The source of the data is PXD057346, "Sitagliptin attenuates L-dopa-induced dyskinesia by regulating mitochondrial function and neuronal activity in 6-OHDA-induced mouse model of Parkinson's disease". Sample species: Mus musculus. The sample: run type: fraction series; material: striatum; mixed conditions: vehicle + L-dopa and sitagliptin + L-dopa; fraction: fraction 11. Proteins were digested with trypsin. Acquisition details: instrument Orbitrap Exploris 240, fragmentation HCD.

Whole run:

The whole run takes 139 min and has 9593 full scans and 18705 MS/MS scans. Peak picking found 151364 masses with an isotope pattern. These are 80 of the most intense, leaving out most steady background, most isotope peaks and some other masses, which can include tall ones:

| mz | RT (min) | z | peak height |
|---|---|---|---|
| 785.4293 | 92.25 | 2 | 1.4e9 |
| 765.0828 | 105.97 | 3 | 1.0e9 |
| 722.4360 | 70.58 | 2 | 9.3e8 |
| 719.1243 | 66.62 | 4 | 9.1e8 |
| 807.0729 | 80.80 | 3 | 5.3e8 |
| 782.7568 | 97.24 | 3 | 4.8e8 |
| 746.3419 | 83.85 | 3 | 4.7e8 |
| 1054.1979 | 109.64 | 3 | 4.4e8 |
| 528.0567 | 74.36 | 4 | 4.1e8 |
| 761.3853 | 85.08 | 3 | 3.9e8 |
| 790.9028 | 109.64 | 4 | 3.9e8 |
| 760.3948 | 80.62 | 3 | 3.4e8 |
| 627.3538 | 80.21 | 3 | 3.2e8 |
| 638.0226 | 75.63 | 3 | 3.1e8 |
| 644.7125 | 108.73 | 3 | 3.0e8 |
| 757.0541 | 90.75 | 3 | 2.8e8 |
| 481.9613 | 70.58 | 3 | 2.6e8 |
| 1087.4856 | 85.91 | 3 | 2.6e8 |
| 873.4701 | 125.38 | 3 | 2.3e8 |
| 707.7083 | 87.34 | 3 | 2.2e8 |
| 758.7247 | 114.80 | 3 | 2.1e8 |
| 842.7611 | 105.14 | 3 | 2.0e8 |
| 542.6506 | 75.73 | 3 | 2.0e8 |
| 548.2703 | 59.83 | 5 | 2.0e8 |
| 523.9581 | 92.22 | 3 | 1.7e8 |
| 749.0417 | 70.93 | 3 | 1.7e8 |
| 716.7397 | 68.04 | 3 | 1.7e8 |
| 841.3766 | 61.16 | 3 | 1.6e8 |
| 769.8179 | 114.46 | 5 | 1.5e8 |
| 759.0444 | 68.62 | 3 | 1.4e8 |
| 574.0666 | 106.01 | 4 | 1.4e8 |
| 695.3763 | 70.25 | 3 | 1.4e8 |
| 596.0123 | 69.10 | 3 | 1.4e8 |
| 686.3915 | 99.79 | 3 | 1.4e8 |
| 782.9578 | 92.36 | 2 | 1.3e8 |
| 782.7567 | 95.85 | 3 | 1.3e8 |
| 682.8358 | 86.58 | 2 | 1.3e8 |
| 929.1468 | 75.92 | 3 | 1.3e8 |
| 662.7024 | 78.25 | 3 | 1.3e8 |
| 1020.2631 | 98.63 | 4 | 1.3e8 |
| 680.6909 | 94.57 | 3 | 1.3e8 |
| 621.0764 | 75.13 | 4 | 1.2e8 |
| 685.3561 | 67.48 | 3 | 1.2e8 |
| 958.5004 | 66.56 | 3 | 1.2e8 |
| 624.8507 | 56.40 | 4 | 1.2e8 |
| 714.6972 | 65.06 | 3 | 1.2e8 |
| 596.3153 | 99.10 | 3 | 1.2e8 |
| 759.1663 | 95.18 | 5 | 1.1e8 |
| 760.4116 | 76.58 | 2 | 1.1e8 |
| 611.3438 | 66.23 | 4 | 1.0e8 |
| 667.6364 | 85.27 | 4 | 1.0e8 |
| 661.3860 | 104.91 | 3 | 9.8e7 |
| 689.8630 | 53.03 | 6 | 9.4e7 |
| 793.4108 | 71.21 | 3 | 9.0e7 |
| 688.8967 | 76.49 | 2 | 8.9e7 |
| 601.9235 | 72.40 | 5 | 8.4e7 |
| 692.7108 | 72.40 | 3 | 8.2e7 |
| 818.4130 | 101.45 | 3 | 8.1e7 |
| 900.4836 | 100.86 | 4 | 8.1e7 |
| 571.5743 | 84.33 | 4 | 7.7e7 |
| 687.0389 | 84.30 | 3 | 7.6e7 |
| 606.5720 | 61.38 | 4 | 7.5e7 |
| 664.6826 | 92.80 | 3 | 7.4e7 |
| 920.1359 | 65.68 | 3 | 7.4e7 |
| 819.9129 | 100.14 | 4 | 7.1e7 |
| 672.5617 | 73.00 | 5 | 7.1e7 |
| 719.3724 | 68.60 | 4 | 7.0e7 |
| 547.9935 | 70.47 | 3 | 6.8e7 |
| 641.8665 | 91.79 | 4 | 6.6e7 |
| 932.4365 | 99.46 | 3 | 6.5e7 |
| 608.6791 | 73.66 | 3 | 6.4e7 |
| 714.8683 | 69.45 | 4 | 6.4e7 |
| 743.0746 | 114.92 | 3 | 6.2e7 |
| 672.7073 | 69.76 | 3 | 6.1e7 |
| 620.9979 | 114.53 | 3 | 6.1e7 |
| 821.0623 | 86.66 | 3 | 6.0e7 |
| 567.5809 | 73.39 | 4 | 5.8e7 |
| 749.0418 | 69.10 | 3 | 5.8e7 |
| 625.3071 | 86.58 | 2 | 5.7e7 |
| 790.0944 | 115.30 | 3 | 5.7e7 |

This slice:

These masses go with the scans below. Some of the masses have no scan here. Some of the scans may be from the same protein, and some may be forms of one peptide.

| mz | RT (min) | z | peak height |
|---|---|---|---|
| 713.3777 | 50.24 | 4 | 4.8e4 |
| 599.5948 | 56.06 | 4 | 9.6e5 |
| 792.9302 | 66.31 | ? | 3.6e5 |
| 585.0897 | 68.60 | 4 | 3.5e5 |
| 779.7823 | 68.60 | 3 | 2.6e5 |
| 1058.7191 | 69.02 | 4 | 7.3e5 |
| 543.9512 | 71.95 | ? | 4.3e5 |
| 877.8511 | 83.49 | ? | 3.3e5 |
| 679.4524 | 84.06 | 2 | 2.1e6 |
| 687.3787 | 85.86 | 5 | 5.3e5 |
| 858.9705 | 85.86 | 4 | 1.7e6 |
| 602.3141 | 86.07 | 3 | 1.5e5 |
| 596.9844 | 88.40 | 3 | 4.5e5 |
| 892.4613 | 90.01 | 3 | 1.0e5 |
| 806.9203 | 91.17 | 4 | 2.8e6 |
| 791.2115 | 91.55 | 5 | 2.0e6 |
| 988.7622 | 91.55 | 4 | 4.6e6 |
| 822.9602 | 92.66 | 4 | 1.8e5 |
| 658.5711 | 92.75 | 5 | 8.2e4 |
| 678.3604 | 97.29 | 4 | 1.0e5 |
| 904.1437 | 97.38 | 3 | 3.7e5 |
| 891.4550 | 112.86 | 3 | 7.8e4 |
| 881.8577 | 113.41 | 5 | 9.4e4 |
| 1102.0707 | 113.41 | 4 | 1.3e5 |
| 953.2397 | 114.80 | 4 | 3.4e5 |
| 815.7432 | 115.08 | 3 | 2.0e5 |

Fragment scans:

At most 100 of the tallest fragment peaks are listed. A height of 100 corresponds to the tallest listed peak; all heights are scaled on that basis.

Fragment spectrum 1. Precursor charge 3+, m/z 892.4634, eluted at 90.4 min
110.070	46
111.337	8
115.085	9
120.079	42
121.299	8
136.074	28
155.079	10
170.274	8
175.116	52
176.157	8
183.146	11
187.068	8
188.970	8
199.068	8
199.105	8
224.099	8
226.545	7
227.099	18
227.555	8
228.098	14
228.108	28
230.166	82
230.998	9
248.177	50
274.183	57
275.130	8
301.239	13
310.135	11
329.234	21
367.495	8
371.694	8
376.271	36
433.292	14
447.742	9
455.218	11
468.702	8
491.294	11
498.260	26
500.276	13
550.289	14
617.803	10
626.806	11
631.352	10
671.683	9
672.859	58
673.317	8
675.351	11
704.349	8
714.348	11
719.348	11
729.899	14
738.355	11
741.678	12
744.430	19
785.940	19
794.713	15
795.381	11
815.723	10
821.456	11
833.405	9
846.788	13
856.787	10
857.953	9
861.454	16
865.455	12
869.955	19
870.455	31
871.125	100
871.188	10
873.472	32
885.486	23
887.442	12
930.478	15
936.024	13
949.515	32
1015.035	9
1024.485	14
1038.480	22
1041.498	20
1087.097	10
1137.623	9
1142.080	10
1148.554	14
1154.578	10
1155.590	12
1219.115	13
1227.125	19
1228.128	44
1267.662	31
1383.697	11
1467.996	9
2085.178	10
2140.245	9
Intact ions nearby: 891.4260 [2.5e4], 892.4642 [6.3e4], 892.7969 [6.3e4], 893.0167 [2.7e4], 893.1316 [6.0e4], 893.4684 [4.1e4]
Peak annotations: y1 (175.12) | tag ion (230.17) | y2 (274.18) | a1 (301.24) | b1 (329.23) | y4 (500.28) | b8-NH3++ (550.29) | b4 (631.35) | b10++ (672.86) | y6-CH4SO (714.35) | b5 (744.43) | b12++ (785.94) | b13++ (821.46) | precursor-CH4SO+++ (871.13) | b6 (873.47) | b14++ (885.49) | b15++ (949.52) | b16++ (1015.04) | y9-CH4SO (1041.50) | y10-CH4SO (1154.58) | y10-CH4SO 13C (1155.59) | y11-CH4SO (1267.66)
Likeliest peptide: (tmt)-VSNTLESRLDLIAQQMM(ox)PEVR - strong, 85%; or (tmt)-VSNTLESRLDLIAQQM(ox)MPEVR - very weak, 15%
Localization is not certain.
Source protein: V-type proton ATPase subunit E 1 (Atp6v1e1, P50518)

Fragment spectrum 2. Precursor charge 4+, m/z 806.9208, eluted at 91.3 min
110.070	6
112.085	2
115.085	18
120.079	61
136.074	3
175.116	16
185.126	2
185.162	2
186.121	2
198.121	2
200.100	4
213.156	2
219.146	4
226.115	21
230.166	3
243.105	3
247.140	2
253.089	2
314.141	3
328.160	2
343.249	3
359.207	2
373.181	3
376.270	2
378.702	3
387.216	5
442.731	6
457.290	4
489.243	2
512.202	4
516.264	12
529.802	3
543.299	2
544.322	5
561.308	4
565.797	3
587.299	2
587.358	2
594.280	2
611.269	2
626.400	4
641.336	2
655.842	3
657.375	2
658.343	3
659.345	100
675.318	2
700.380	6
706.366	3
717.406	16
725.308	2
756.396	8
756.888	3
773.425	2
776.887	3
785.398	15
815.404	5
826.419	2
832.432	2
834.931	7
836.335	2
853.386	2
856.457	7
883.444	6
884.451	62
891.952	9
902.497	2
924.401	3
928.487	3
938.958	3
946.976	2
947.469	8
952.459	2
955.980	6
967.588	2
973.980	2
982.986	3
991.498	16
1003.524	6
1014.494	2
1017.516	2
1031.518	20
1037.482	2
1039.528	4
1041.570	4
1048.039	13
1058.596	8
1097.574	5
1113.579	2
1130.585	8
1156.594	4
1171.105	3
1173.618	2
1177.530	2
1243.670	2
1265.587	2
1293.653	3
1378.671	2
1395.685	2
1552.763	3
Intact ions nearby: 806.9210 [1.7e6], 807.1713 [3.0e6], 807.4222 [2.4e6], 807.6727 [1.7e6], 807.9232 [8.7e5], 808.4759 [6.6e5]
Peak annotations: imm H (110.07) | imm R-NH3 (112.09) | imm F (120.08) | y1 (175.12) | LA internal (185.13) | VL-CO internal (185.16) | PQ-CO internal (198.12) | AQ internal (200.10) | VL internal (213.16) | FV-CO internal (219.15) | PQ internal (226.12) | tag ion (230.17) | QN internal (243.11) | FV internal (247.14) | HD internal (253.09) | AQN internal (314.14) | b1 (343.25) | y5++ (359.21) | PQF internal (373.18) | b2 (457.29) | y8++ (529.80) | IC(cam)LR internal (543.30) | b3 (544.32) | y4-NH3 (587.30) | b4-H2O (641.34) | y10++ (655.84) | b4 (659.35) | y5-NH3 (700.38) | y11++ (706.37) | y5 (717.41) | b5 (756.40) | y12++ (756.89) | y13-NH3++ (776.89) | y13++ (785.40) | y6-NH3 (815.40) | y14-NH3++ (826.42) | y6 (832.43) | y14++ (834.93) | a6 (856.46) | y15-NH3++ (883.44) | b6 (884.45) | y15++ (891.95) | y7-NH3 (928.49) | y16-H2O++ (946.98) | y16-NH3++ (947.47) | y16++ (955.98) | y17-NH3++ (982.99) | y17++ (991.50) | a7 (1003.52) | b7-NH3 (1014.49) | b25+++ (1017.52) | b7 (1031.52) | y18-NH3++ (1039.53) | y8-NH3 (1041.57) | y18++ (1048.04) | y8 (1058.60) | y19++ (1097.57) | b8 (1130.59) | y9-NH3 (1156.59) | y20++ (1171.11) | y9 (1173.62) | b9 (1243.67) | y10-NH3 (1293.65) | y13-NH3 (1552.76)
Likeliest peptide: (tmt)-LNSDPQFVLAQNVGTTHDLLDIC(cam)LRR - very strong, 99%
Source protein: Bleomycin hydrolase (Blmh, Q8R016)

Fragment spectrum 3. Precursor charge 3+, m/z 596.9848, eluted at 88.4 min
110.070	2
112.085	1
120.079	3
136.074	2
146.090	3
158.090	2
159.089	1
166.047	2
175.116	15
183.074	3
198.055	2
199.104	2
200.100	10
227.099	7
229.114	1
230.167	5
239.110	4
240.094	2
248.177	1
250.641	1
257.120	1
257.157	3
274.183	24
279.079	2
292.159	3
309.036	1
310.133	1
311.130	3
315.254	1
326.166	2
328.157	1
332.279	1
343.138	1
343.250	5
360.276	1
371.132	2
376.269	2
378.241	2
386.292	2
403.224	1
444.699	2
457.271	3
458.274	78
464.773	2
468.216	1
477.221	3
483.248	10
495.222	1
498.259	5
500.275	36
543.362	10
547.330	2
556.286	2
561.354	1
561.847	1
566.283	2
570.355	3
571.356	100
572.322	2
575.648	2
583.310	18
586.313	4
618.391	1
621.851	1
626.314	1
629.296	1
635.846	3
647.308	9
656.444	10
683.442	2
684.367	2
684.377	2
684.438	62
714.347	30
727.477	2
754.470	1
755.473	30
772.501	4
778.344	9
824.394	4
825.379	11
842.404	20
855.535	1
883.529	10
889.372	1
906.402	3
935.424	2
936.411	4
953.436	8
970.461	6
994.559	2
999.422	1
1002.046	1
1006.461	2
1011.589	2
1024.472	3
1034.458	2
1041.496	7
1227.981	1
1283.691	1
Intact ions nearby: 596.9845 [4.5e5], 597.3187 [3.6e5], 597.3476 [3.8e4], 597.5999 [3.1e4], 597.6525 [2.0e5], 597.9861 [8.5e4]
Compared with scan 1, the neutral mass is about 886.44 Da lighter. Shared peaks include scan 1's y1, y2 and y4.
Peak annotations: imm R-NH3 (112.09) | y1-NH3 (158.09) | y1 (175.12) | PE-CO internal (199.10) | AQ internal (200.10) | PE internal (227.10) | DL internal (229.11) | tag ion (230.17) | y4++ (250.64) | QQ internal (257.12) | y2-NH3 (257.16) | y2 (274.18) | MM(ox) internal (279.08) | a1 (315.25) | PEV internal (326.17) | AQQ internal (328.16) | b1 (343.25) | y3 (403.22) | y7-H2O++ (444.70) | b2 (458.27) | y4-NH3 (483.25) | y4 (500.28) | a3 (543.36) | b3 (571.36) | precursor-CH4SO+++ (575.65) | y5-CH4SO (583.31) | y5-H2O (629.30) | y5 (647.31) | a4 (656.44) | b4 (684.44) | y6-CH4SO (714.35) | a5 (727.48) | b5 (755.47) | y6 (778.34) | y7-CH4SO (842.40) | a6 (855.54) | b6 (883.53) | y7-NH3 (889.37) | y7 (906.40) | y8-CH4SO (970.46) | b7-NH3 (994.56) | b7 (1011.59) | y8 (1034.46) | y9-CH4SO (1041.50)
Likeliest peptide: (tmt)-LDLIAQQMM(ox)PEVR - very strong, 98%
Source protein: V-type proton ATPase subunit E 1 (Atp6v1e1, P50518)

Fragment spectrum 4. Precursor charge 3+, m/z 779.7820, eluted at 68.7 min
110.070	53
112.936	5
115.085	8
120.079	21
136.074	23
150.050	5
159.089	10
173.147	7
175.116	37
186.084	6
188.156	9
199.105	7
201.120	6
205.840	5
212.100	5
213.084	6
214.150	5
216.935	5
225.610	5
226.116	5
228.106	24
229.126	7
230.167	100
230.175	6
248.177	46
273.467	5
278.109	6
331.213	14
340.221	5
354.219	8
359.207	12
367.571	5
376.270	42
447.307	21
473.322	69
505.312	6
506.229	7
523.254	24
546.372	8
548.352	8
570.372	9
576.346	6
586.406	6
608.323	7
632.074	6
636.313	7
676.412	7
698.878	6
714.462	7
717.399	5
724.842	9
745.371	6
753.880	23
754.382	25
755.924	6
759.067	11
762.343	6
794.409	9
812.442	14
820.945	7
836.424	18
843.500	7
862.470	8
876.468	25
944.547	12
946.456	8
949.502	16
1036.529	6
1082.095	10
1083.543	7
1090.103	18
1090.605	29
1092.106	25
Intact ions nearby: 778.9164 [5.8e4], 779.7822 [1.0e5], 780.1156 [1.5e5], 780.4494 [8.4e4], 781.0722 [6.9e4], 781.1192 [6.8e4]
Peak annotations: imm Y (136.07) | tag ion (230.17) | a1 (331.21) | b1 (359.21) | y1 (376.27) | y2 (473.32) | y3 (586.41) | b3 (636.31) | y4 (714.46) | b10++ (812.44) | b5 (836.42) | y5 (843.50) | b11++ (876.47) | y6 (944.55) | b6 (949.50) | b7 (1036.53)
Likeliest peptide: (tmt)-EYNSLLSK(tmt)TEQLPK(tmt) - very strong, 99%
Source protein: Rho GTPase-activating protein 21 (Arhgap21, Q6DFV3)

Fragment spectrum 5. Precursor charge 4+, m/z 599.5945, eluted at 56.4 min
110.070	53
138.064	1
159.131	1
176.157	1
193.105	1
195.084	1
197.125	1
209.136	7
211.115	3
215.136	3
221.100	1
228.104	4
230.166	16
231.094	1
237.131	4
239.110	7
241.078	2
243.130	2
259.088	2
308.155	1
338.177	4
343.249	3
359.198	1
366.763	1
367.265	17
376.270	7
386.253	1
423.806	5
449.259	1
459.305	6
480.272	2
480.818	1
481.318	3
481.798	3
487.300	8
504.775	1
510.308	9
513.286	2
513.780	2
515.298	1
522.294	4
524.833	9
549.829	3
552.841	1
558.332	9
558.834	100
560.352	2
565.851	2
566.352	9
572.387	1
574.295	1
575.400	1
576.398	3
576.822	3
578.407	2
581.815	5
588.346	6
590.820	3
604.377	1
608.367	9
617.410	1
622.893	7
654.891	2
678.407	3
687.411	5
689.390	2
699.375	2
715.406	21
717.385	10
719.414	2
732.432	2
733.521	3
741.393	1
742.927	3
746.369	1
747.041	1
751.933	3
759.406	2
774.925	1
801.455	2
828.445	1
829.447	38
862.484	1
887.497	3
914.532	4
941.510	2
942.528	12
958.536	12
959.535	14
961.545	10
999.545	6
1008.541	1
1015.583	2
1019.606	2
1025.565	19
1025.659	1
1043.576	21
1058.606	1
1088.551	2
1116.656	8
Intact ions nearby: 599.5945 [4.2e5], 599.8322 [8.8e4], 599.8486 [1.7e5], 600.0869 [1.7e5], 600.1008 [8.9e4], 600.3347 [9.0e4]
Peak annotations: -
Likeliest peptide: not identified

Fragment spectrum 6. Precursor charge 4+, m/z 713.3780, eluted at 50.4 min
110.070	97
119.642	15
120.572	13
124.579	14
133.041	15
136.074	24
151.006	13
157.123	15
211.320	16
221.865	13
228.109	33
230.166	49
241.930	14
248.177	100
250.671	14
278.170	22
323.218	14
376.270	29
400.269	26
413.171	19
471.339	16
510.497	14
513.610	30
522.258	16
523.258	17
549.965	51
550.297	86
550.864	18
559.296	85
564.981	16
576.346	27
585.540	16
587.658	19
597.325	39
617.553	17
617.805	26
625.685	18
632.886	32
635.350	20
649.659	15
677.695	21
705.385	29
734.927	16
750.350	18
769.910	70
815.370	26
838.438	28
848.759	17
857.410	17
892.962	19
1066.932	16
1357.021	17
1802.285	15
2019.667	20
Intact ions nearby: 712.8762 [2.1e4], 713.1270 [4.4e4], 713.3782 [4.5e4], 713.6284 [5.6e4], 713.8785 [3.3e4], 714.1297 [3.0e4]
Peak annotations: -
Likeliest peptide: none found

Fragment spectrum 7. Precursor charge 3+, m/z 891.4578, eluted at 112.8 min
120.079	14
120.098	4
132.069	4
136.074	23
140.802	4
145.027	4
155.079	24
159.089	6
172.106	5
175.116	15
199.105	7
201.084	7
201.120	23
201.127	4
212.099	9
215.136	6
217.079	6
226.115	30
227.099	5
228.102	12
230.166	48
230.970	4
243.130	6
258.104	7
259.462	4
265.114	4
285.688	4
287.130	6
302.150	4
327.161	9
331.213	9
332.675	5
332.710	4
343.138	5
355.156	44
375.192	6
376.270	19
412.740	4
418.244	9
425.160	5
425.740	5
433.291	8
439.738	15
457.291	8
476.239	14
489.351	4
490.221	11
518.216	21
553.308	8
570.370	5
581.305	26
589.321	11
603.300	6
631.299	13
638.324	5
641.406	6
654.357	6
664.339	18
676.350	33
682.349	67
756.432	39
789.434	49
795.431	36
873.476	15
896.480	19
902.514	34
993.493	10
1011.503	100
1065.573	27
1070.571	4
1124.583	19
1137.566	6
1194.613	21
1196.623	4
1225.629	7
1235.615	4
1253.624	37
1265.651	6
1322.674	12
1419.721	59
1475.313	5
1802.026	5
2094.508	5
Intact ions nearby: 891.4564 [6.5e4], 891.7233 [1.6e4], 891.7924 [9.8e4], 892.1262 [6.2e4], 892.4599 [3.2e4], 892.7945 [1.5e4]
Peak annotations: imm Y (136.07) | PG internal (155.08) | y1 (175.12) | EP-CO internal (199.11) | AE internal (201.08) | IS internal (201.12) | TL internal (215.14) | TD internal (217.08) | PGA internal (226.12) | EP internal (227.10) | tag ion (230.17) | LE internal (243.13) | GAE internal (258.10) | YT internal (265.11) | y2-NH3 (287.13) | b1 (331.21) | EPGA internal (355.16) | y3 (375.19) | b2 (418.24) | y4 (476.24) | PGAEY internal (518.22) | a3 (553.31) | b3 (581.31) | y5 (589.32) | PGAEYI internal (631.30) | a4 (654.36) | b4-H2O (664.34) | y6 (676.35) | b4 (682.35) | y7 (789.43) | b5 (795.43) | b6 (896.48) | y8 (902.51) | b7-H2O (993.49) | b7 (1011.50) | y9 (1065.57) | b8 (1124.58) | y10 (1194.61) | a9 (1225.63) | b9-H2O (1235.62) | b9 (1253.62) | y11 (1265.65) | y12 (1322.67) | y13 (1419.72)
Likeliest peptide: (tmt)-TSYTLTDLEPGAEYIISITAER - very strong, 99%
Source protein: Tenascin-R (Tnr, Q8BYI9)

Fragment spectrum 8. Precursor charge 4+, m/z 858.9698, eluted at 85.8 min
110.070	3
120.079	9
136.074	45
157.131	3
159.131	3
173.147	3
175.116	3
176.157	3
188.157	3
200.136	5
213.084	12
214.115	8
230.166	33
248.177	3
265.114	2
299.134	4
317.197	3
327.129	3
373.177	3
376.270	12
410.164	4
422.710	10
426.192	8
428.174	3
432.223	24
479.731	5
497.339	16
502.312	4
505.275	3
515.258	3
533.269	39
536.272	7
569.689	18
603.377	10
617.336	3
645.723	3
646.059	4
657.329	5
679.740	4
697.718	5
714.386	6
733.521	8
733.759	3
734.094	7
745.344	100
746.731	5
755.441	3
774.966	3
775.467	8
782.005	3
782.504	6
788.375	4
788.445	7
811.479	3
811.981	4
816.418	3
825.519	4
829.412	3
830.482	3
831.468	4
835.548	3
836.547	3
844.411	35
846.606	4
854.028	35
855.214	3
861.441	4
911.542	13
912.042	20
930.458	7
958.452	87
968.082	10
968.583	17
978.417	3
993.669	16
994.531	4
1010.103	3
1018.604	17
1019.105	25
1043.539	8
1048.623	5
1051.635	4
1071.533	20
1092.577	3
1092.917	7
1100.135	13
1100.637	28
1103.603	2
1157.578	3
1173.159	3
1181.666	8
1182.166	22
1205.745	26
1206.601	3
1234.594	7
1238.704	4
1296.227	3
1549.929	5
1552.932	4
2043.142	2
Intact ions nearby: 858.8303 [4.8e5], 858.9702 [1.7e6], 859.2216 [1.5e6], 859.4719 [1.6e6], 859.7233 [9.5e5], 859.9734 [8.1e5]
Peak annotations: imm F (120.08) | imm Y (136.07) | PD internal (213.08) | VN internal (214.12) | tag ion (230.17) | YT internal (265.11) | YY-CO internal (299.13) | b1 (317.20) | YY internal (327.13) | y1 (376.27) | YYT-H2O internal (410.16) | PDVN internal (426.19) | YYT internal (428.17) | b2 (432.22) | y4++ (497.34) | GSK(tmt) internal (502.31) | a3 (505.28) | b3-H2O (515.26) | b3 (533.27) | y9+++ (569.69) | y6++ (603.38) | DGSK(tmt) internal (617.34) | y11+++ (645.72) | y11+++ 13C (646.06) | y2 (733.52) | y13+++ (733.76) | y13+++ 13C (734.09) | b5 (745.34) | y7++ (782.01) | y7++ 13C (782.50) | a6 (816.42) | y8++ (825.52) | PDFLK(tmt) internal (830.48) | b6 (844.41) | y3 (846.61) | y9++ (854.03) | y10++ (911.54) | y10++ 13C (912.04) | a7 (930.46) | b7 (958.45) | y11++ (968.08) | y11++ 13C (968.58) | y4 (993.67) | y12++ (1018.60) | y12++ 13C (1019.11) | a8 (1043.54) | b8 (1071.53) | y13++ (1100.14) | y13++ 13C (1100.64) | y14-NH3++ (1173.16) | y14++ (1181.67) | y14++ 13C (1182.17) | y6 (1205.75) | a9 (1206.60) | b9 (1234.59)
Likeliest peptide: (tmt)-SDTPDVNIYYTLDGSK(tmt)PDFLK(tmt)K(tmt) - very strong, 99%
Source protein: Double zinc ribbon and ankyrin repeat-containing protein 1 (Dzank1, Q8C008)

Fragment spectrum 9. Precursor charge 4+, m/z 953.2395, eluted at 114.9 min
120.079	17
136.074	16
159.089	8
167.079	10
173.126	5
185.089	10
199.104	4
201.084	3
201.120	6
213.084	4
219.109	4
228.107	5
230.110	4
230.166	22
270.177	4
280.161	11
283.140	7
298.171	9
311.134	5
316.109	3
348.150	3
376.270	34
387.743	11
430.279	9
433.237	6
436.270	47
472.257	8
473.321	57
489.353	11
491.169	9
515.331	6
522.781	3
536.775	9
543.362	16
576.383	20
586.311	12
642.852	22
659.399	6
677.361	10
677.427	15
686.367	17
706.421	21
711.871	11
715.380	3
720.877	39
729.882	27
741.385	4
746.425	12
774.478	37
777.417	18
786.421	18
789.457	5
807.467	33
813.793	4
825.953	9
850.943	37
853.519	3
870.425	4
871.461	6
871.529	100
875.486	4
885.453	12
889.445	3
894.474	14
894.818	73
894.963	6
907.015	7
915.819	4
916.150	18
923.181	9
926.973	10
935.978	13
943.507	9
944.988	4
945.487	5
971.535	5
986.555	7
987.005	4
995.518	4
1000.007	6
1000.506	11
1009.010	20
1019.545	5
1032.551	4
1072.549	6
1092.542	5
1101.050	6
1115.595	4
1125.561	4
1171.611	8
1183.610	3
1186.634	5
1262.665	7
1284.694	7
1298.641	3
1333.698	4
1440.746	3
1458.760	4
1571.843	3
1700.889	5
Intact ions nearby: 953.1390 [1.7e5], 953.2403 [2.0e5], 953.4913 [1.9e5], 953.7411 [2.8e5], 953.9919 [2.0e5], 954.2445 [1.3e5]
Peak annotations: imm F (120.08) | imm Y (136.07) | PS-H2O internal (167.08) | LS-CO internal (173.13) | PS internal (185.09) | PT internal (199.10) | AE internal (201.08) | LS internal (201.12) | DP internal (213.08) | FA internal (219.11) | TQ internal (230.11) | tag ion (230.17) | PSL-H2O internal (280.16) | YF-CO internal (283.14) | PSL internal (298.17) | YF internal (311.13) | AED internal (316.11) | FAE internal (348.15) | y1 (376.27) | y5++ (387.74) | y6++ (436.27) | b6++ (472.26) | y2 (489.35) | b7++ (536.78) | y3 (576.38) | b8++ (586.31) | b9++ (642.85) | b10-H2O++ (677.36) | y4 (677.43) | b10++ (686.37) | b11-H2O++ (720.88) | b11++ (729.88) | y5 (774.48) | b12-H2O++ (777.42) | b12++ (786.42) | b13++ (850.94) | y6-H2O (853.52) | y6 (871.53) | b14-H2O++ (885.45) | b15-H2O++ (935.98) | b6 (943.51) | b15++ (944.99) | b15++ 13C (945.49) | y7 (986.56) | b16-H2O++ (1000.01) | b16-NH3++ (1000.51) | b16++ (1009.01) | b7 (1072.55) | b18-NH3++ (1092.54) | b18++ (1101.05) | y8 (1115.60) | b8 (1171.61) | y9 (1186.63) | b9 (1284.69) | y10 (1333.70) | b11-H2O (1440.75) | b11 (1458.76) | b12 (1571.84) | b13 (1700.89)
Likeliest peptide: (tmt)-LRPTMDEVLSSLESTQPSLYFAEDPPTSLK(tmt) - very strong, 99%
Source protein: Interleukin-1 receptor-associated kinase 3 (Irak3, Q8K4B2)

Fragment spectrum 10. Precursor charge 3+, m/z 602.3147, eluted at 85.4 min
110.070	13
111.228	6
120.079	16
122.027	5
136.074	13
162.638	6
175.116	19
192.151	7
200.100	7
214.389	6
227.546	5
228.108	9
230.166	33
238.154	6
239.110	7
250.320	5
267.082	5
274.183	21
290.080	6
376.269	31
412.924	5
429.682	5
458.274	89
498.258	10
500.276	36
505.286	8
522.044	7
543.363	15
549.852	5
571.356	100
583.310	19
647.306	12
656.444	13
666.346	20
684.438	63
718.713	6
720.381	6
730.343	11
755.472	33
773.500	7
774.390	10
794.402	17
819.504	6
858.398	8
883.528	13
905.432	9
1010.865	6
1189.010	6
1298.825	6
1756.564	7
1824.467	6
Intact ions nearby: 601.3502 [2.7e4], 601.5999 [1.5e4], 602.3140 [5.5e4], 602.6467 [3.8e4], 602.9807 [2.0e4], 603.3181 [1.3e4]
Relative to scan 3, the neutral mass is about 15.99 Da heavier. The peaks in common include that scan's b3, b4, b5, b6, y1, y2, y4 and y5.
Peak annotations: y1 (175.12) | AQ internal (200.10) | tag ion (230.17) | y2 (274.18) | b2 (458.27) | y4 (500.28) | a3 (543.36) | b3 (571.36) | y5-CH4SO (583.31) | y5 (647.31) | a4 (656.44) | b4 (684.44) | y6-CH4SO (730.34) | b5 (755.47) | y7-CH4SO (858.40) | b6 (883.53)
Likeliest peptide: (tmt)-LDLIAQQM(ox)M(ox)PEVR - very strong, 99%
Source protein: V-type proton ATPase subunit E 1 (Atp6v1e1, P50518)

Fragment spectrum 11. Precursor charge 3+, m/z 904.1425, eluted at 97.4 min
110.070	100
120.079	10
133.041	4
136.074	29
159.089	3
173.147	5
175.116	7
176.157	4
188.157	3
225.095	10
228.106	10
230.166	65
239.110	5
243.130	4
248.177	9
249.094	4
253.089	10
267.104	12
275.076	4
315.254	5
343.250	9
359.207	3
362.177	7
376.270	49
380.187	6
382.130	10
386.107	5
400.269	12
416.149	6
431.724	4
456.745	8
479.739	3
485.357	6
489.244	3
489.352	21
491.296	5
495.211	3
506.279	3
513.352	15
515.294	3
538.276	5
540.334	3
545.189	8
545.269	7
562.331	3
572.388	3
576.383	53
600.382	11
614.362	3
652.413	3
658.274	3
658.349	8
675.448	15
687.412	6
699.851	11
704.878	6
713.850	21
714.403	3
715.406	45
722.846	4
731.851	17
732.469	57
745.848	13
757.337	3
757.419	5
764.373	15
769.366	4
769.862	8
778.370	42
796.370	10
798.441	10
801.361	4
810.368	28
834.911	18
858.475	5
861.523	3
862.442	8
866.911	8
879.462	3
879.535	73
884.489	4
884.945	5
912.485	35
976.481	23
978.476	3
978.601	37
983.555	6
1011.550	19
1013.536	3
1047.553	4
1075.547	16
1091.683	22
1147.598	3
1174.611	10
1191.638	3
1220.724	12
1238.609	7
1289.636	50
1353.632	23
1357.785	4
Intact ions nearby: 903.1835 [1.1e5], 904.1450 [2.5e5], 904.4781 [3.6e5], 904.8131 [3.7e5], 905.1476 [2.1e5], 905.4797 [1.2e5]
Peak annotations: imm H (110.07) | imm F (120.08) | imm Y (136.07) | DH-CO internal (225.10) | tag ion (230.17) | HE-CO internal (239.11) | EL internal (243.13) | HE-H2O internal (249.09) | DH internal (253.09) | HE internal (267.10) | a1 (315.25) | b1 (343.25) | HEL-H2O internal (362.18) | y1 (376.27) | HEL internal (380.19) | DHE internal (382.13) | b2 (400.27) | YDH internal (416.15) | a3 (485.36) | y2 (489.35) | DHEL internal (495.21) | b3 (513.35) | YDHE internal (545.19) | a4 (572.39) | y3 (576.38) | b4 (600.38) | y4 (675.45) | a5 (687.41) | b5 (715.41) | y5 (732.47) | b11++ (745.85) | b6-CH4SO (798.44) | b12-H2O++ (801.36) | b12++ (810.37) | y6-H2O (861.52) | b6 (862.44) | b13++ (866.91) | y6 (879.54) | b7-CH4SO (912.49) | b7 (976.48) | y7 (978.60) | b8-CH4SO (1011.55) | a8 (1047.55) | b8 (1075.55) | y8 (1091.68) | b9-CH4SO (1174.61) | y9 (1220.72) | b9 (1238.61) | b10-CH4SO (1289.64) | b10 (1353.63) | y10 (1357.79)
Likeliest peptide: (tmt)-LGLSDM(ox)NVYDHELVFGVSLK(tmt) - very strong, 99%
Source protein: Bleomycin hydrolase (Blmh, Q8R016)

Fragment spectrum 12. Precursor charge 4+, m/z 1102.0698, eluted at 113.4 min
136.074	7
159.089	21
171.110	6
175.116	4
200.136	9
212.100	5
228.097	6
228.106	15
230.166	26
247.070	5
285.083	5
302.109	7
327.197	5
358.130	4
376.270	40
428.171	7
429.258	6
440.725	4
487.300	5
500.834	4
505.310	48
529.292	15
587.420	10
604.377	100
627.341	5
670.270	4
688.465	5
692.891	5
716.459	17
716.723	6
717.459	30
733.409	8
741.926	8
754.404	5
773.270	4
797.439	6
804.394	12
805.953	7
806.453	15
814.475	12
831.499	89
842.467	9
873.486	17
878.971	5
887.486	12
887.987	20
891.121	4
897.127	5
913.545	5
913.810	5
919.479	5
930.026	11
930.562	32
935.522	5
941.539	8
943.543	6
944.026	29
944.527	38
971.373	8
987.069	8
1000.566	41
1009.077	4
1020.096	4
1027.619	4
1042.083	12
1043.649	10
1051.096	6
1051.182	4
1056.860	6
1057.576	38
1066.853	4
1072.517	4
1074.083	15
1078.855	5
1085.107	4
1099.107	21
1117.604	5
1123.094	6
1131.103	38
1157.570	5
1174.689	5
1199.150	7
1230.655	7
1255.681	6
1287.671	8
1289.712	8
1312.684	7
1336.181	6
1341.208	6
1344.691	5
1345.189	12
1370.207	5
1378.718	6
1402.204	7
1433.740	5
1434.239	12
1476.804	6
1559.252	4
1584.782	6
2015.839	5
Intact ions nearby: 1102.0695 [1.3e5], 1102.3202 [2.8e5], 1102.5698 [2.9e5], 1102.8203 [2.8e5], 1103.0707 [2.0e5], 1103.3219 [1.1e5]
Peak annotations: imm Y (136.07) | imm W (159.09) | NP internal (212.10) | tag ion (230.17) | DM internal (247.07) | WD internal (302.11) | LVN internal (327.20) | DGGQ internal (358.13) | y1 (376.27) | PTND internal (428.17) | y2-H2O (487.30) | y2 (505.31) | b5++ (529.29) | b1 (587.42) | y3 (604.38) | b7-NH3++ (627.34) | a2 (688.47) | b2 (716.46) | y4 (717.46) | b9-NH3++ (733.41) | b9++ (741.93) | b15+++ (754.40) | b10-NH3++ (797.44) | b10++ (805.95) | y5-NH3 (814.48) | y5 (831.50) | b11-NH3++ (878.97) | b11++ (887.49) | b11++ 13C (887.99) | y6-NH3 (913.55) | y6 (930.56) | b12++ (944.03) | b12++ 13C (944.53) | b13++ (1000.57) | y7 (1043.65) | b5 (1057.58) | b14++ (1074.08) | b15++ (1131.10) | y8 (1174.69) | y9 (1289.71) | b19-NH3++ (1336.18) | b19++ (1344.69) | b19++ 13C (1345.19)
Likeliest peptide: (tmt)-K(tmt)EPEDGRLVQYLLM(ox)NPTNDGGQWDMLVNIVEK(tmt) - very strong, 99%
Source protein: Bleomycin hydrolase (Blmh, Q8R016)

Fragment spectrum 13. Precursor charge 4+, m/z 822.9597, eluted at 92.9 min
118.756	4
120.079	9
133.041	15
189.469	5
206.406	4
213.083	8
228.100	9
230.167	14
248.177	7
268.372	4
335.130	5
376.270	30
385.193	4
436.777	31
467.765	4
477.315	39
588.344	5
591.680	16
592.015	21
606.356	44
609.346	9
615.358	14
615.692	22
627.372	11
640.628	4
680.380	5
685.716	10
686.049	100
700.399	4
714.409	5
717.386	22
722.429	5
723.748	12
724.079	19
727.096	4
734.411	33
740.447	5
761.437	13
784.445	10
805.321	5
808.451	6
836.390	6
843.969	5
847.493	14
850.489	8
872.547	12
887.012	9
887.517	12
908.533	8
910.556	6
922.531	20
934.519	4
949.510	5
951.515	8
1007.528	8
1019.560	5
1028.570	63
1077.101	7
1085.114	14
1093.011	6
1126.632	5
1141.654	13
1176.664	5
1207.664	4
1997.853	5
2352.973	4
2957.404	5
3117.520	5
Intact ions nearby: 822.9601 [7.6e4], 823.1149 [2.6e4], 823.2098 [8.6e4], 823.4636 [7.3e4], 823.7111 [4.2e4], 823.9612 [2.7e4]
Peak annotations: imm C(cam) (133.04) | PD internal (213.08) | tag ion (230.17) | y1 (376.27) | b4++ (436.78) | y2 (477.32) | y3-H2O (588.34) | b9+++ (591.68) | b9+++ 13C (592.02) | y3 (606.36) | b10+++ (615.36) | b10+++ 13C (615.69) | b12+++ (686.05) | y4-NH3 (717.39) | b13+++ (723.75) | b13+++ 13C (724.08) | y4 (734.41) | b14+++ (761.44) | y5 (847.49) | b4 (872.55) | b9++ (887.01) | b9++ 13C (887.52) | b10++ (922.53) | y6 (1007.53) | b12-H2O++ (1019.56) | b12++ (1028.57) | b13++ (1085.11) | b14++ (1141.65)
Likeliest peptide: (tmt)-K(tmt)GLDWVK(tmt)EEAPDILC(cam)LQETK(tmt) - very strong, 99%
Source protein: DNA repair nuclease/redox regulator APEX1 (Apex1, P28352)

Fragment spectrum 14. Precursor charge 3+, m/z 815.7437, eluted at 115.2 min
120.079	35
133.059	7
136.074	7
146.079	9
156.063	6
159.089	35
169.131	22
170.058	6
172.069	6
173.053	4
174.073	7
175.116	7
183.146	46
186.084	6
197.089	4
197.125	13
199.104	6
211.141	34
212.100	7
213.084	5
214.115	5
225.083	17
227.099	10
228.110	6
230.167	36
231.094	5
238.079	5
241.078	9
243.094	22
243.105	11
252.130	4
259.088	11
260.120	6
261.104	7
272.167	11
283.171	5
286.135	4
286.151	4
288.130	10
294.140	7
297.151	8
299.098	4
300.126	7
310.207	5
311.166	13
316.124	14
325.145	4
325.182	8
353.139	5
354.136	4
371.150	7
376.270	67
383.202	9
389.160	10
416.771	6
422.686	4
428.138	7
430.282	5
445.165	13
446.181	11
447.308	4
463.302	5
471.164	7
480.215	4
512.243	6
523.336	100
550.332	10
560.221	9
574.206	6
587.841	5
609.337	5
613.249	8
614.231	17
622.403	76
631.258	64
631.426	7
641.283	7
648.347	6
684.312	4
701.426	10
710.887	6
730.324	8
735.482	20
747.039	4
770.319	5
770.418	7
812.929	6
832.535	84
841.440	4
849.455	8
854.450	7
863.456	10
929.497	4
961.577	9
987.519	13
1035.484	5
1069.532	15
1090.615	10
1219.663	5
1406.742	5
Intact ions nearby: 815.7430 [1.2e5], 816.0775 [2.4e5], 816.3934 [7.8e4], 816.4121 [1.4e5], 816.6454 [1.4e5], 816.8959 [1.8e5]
Peak annotations: -
Likeliest peptide: unassigned

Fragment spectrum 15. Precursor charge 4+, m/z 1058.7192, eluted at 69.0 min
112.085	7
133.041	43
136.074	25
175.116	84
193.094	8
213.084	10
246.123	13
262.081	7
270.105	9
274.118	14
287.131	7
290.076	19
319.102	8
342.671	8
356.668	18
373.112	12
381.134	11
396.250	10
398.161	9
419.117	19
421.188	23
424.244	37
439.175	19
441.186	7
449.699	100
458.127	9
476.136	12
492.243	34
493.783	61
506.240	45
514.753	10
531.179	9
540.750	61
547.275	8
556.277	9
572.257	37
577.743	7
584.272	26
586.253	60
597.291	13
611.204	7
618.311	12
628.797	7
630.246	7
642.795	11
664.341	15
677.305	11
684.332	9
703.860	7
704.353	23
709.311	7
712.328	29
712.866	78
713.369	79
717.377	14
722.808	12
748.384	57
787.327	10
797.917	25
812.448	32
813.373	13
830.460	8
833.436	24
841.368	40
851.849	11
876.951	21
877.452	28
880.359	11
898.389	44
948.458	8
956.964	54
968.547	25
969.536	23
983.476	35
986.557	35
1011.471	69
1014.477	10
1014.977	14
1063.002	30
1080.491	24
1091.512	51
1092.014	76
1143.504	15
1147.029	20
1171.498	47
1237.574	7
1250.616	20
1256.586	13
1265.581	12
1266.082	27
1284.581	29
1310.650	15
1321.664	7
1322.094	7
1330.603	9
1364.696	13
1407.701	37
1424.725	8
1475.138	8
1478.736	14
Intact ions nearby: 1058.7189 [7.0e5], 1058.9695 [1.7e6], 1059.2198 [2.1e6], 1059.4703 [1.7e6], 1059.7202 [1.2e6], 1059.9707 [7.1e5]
Peak annotations: imm R-NH3 (112.09) | imm C(cam) (133.04) | imm Y (136.07) | y1 (175.12) | PD internal (213.08) | LC(cam)-CO internal (246.12) | C(cam)E-CO internal (262.08) | GPD internal (270.11) | LC(cam) internal (274.12) | C(cam)E internal (290.08) | C(cam)SA internal (319.10) | b4++ (356.67) | PDC(cam) internal (373.11) | a2 (396.25) | QGPD internal (398.16) | C(cam)EE internal (419.12) | b5++ (421.19) | b2 (424.24) | PPED internal (439.18) | b6-NH3++ (441.19) | b6++ (449.70) | C(cam)EEG internal (476.14) | y9++ (493.78) | b7++ (506.24) | PDC(cam)SA internal (531.18) | y5 (547.28) | a3 (556.28) | b8-NH3++ (577.74) | b3 (584.27) | b8++ (586.25) | y6 (618.31) | PDC(cam)SAV internal (630.25) | b9++ (642.80) | y12++ (664.34) | a4 (684.33) | y13-H2O++ (703.86) | y13-NH3++ (704.35) | b4 (712.33) | y13++ (712.87) | y13++ 13C (713.37) | y7 (717.38) | b10++ (722.81) | y14++ (748.38) | b11++ (787.33) | y15++ (797.92) | a5 (813.37) | y16++ (833.44) | b5 (841.37) | b12++ (851.85) | y17++ (876.95) | y17++ 13C (877.45) | b13++ (880.36) | b6 (898.39) | y18-NH3++ (948.46) | y18++ (956.96) | y9-H2O (968.55) | y9-NH3 (969.54) | a7 (983.48) | y9 (986.56) | b7 (1011.47) | y19++ (1014.48) | y19++ 13C (1014.98) | y20++ (1063.00) | y21++ (1091.51) | y21++ 13C (1092.01) | a8 (1143.50) | y22-NH3++ (1147.03) | b8 (1171.50) | y24-H2O++ (1256.59) | y24++ (1265.58) | y24++ 13C (1266.08) | b9 (1284.58) | y12-NH3 (1310.65) | y13-NH3 (1407.70) | y13 (1424.73) | y14-NH3 (1478.74)
Likeliest peptide: (tmt)-GHC(cam)QEGLC(cam)IC(cam)EEGYQGPDC(cam)SAVAPPEDLRVAGISDR - very strong, 99%
Source protein: Tenascin-R (Tnr, Q8BYI9)

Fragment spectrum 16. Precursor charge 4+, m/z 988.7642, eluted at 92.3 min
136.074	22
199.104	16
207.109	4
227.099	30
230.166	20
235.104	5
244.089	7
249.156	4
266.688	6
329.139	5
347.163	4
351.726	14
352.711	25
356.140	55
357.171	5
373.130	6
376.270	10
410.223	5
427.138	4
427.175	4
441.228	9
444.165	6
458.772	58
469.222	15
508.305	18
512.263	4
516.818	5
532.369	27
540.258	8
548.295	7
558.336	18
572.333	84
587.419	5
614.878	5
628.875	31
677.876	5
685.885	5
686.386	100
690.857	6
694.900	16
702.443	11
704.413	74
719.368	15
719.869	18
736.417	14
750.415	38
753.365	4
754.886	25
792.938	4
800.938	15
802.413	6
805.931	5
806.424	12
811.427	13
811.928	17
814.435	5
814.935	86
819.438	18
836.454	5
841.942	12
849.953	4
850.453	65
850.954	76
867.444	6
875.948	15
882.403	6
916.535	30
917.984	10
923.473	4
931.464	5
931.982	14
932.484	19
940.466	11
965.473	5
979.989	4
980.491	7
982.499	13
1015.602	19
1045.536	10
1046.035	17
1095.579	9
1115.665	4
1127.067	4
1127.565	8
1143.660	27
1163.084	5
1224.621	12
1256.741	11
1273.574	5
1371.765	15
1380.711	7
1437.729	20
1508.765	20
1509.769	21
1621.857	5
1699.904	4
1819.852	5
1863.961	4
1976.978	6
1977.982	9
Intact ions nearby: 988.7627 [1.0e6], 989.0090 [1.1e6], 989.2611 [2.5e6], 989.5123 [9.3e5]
Peak annotations: imm Y (136.07) | PE-CO internal (199.10) | AY-CO internal (207.11) | PE internal (227.10) | tag ion (230.17) | AY internal (235.10) | DQ internal (244.09) | y2++ (266.69) | QEA internal (329.14) | b2++ (351.73) | y4++ (352.71) | PEE internal (356.14) | QID internal (357.17) | DQE internal (373.13) | y1 (376.27) | y5++ (410.22) | DQEA internal (444.17) | b4++ (458.77) | LPEE internal (469.22) | b5++ (508.31) | y2 (532.37) | PEEIA internal (540.26) | y7++ (548.30) | b6++ (572.33) | b1 (587.42) | b7++ (628.88) | b8-NH3++ (677.88) | b8++ (686.39) | y10++ (690.86) | b2 (702.44) | y4 (704.41) | y11++ (719.37) | y11++ 13C (719.87) | b9++ (750.42) | y12++ (754.89) | y5-NH3 (802.41) | b10-H2O++ (805.93) | b10-NH3++ (806.42) | y13++ (811.43) | y13++ 13C (811.93) | b10++ (814.94) | y5 (819.44) | b11-NH3++ (841.94) | b11++ (850.45) | b11++ 13C (850.95) | y14++ (875.95) | b4 (916.54) | b12-NH3++ (923.47) | y15-H2O++ (931.46) | b12++ (931.98) | b12++ 13C (932.48) | y15++ (940.47) | y6-NH3 (965.47) | y16-H2O++ (979.99) | y16-H2O++ 13C (980.49) | y6 (982.50) | b5 (1015.60) | y17++ (1045.54) | y17++ 13C (1046.04) | y7 (1095.58) | a6 (1115.67) | y18++ (1127.07) | y18++ 13C (1127.57) | b6 (1143.66) | y8 (1224.62) | b7 (1256.74) | b8 (1371.77) | y10 (1380.71) | y11 (1437.73) | y12 (1508.77) | y12 13C (1509.77) | y13 (1621.86) | b11 (1699.90) | y16 (1976.98) | y16 13C (1977.98)
Likeliest peptide: (tmt)-K(tmt)DVDVQIDQEAYLPEEIAGGVEIYN(deam)GDRK(tmt) - very strong, 99%
Source protein: V-type proton ATPase subunit E 1 (Atp6v1e1, P50518)

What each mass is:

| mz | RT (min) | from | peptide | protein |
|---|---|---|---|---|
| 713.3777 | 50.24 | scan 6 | unknown | - |
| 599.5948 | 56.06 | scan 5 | unknown | - |
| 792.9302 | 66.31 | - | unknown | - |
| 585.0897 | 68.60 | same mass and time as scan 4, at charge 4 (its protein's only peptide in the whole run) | (tmt)-EYNSLLSK(tmt)TEQLPK(tmt) | Arhgap21 (rests on one peptide) |
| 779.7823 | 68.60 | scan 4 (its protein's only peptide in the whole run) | (tmt)-EYNSLLSK(tmt)TEQLPK(tmt) | Arhgap21 (rests on one peptide) |
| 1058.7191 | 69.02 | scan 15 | (tmt)-GHC(cam)QEGLC(cam)IC(cam)EEGYQGPDC(cam)SAVAPPEDLRVAGISDR | Tnr |
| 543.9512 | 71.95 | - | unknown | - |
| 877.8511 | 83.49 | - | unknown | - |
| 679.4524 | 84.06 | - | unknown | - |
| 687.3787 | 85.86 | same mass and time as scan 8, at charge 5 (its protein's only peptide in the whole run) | (tmt)-SDTPDVNIYYTLDGSK(tmt)PDFLK(tmt)K(tmt) | Dzank1 (rests on one peptide) |
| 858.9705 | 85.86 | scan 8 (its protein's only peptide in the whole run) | (tmt)-SDTPDVNIYYTLDGSK(tmt)PDFLK(tmt)K(tmt) | Dzank1 (rests on one peptide) |
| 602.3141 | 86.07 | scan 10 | (tmt)-LDLIAQQM(ox)M(ox)PEVR | Atp6v1e1 |
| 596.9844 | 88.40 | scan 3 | (tmt)-LDLIAQQMM(ox)PEVR | Atp6v1e1 |
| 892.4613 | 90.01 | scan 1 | (tmt)-VSNTLESRLDLIAQQMM(ox)PEVR (site uncertain) | Atp6v1e1 |
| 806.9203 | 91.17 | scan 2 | (tmt)-LNSDPQFVLAQNVGTTHDLLDIC(cam)LRR | Blmh |
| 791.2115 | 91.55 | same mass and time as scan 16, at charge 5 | (tmt)-K(tmt)DVDVQIDQEAYLPEEIAGGVEIYN(deam)GDRK(tmt) | Atp6v1e1 |
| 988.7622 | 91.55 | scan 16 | (tmt)-K(tmt)DVDVQIDQEAYLPEEIAGGVEIYN(deam)GDRK(tmt) | Atp6v1e1 |
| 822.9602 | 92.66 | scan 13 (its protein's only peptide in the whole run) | (tmt)-K(tmt)GLDWVK(tmt)EEAPDILC(cam)LQETK(tmt) | Apex1 (rests on one peptide) |
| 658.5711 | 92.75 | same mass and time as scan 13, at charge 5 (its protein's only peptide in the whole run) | (tmt)-K(tmt)GLDWVK(tmt)EEAPDILC(cam)LQETK(tmt) | Apex1 (rests on one peptide) |
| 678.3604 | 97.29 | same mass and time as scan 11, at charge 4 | (tmt)-LGLSDM(ox)NVYDHELVFGVSLK(tmt) | Blmh |
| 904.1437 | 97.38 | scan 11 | (tmt)-LGLSDM(ox)NVYDHELVFGVSLK(tmt) | Blmh |
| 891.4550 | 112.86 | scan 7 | (tmt)-TSYTLTDLEPGAEYIISITAER | Tnr |
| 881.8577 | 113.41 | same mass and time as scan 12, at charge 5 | (tmt)-K(tmt)EPEDGRLVQYLLM(ox)NPTNDGGQWDMLVNIVEK(tmt) | Blmh |
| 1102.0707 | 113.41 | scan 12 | (tmt)-K(tmt)EPEDGRLVQYLLM(ox)NPTNDGGQWDMLVNIVEK(tmt) | Blmh |
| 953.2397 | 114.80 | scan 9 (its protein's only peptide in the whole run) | (tmt)-LRPTMDEVLSSLESTQPSLYFAEDPPTSLK(tmt) | Irak3 (rests on one peptide) |
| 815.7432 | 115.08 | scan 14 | unknown | - |

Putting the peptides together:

- Scans 1, 3, 10 and 16: 3 peptides of V-type proton ATPase subunit E 1 (Atp6v1e1, P50518). These scans cover residues 161-189 and 192-212 of its 226 residues.
- Scans 2, 11 and 12: 3 peptides of Bleomycin hydrolase (Blmh, Q8R016). These scans cover residues 18-43, 125-156 and 336-355 of its 455 residues.
- Scans 7 and 15: 2 peptides of Tenascin-R (Tnr, Q8BYI9). These scans cover residues 305-340 and 737-758 of its 1358 residues.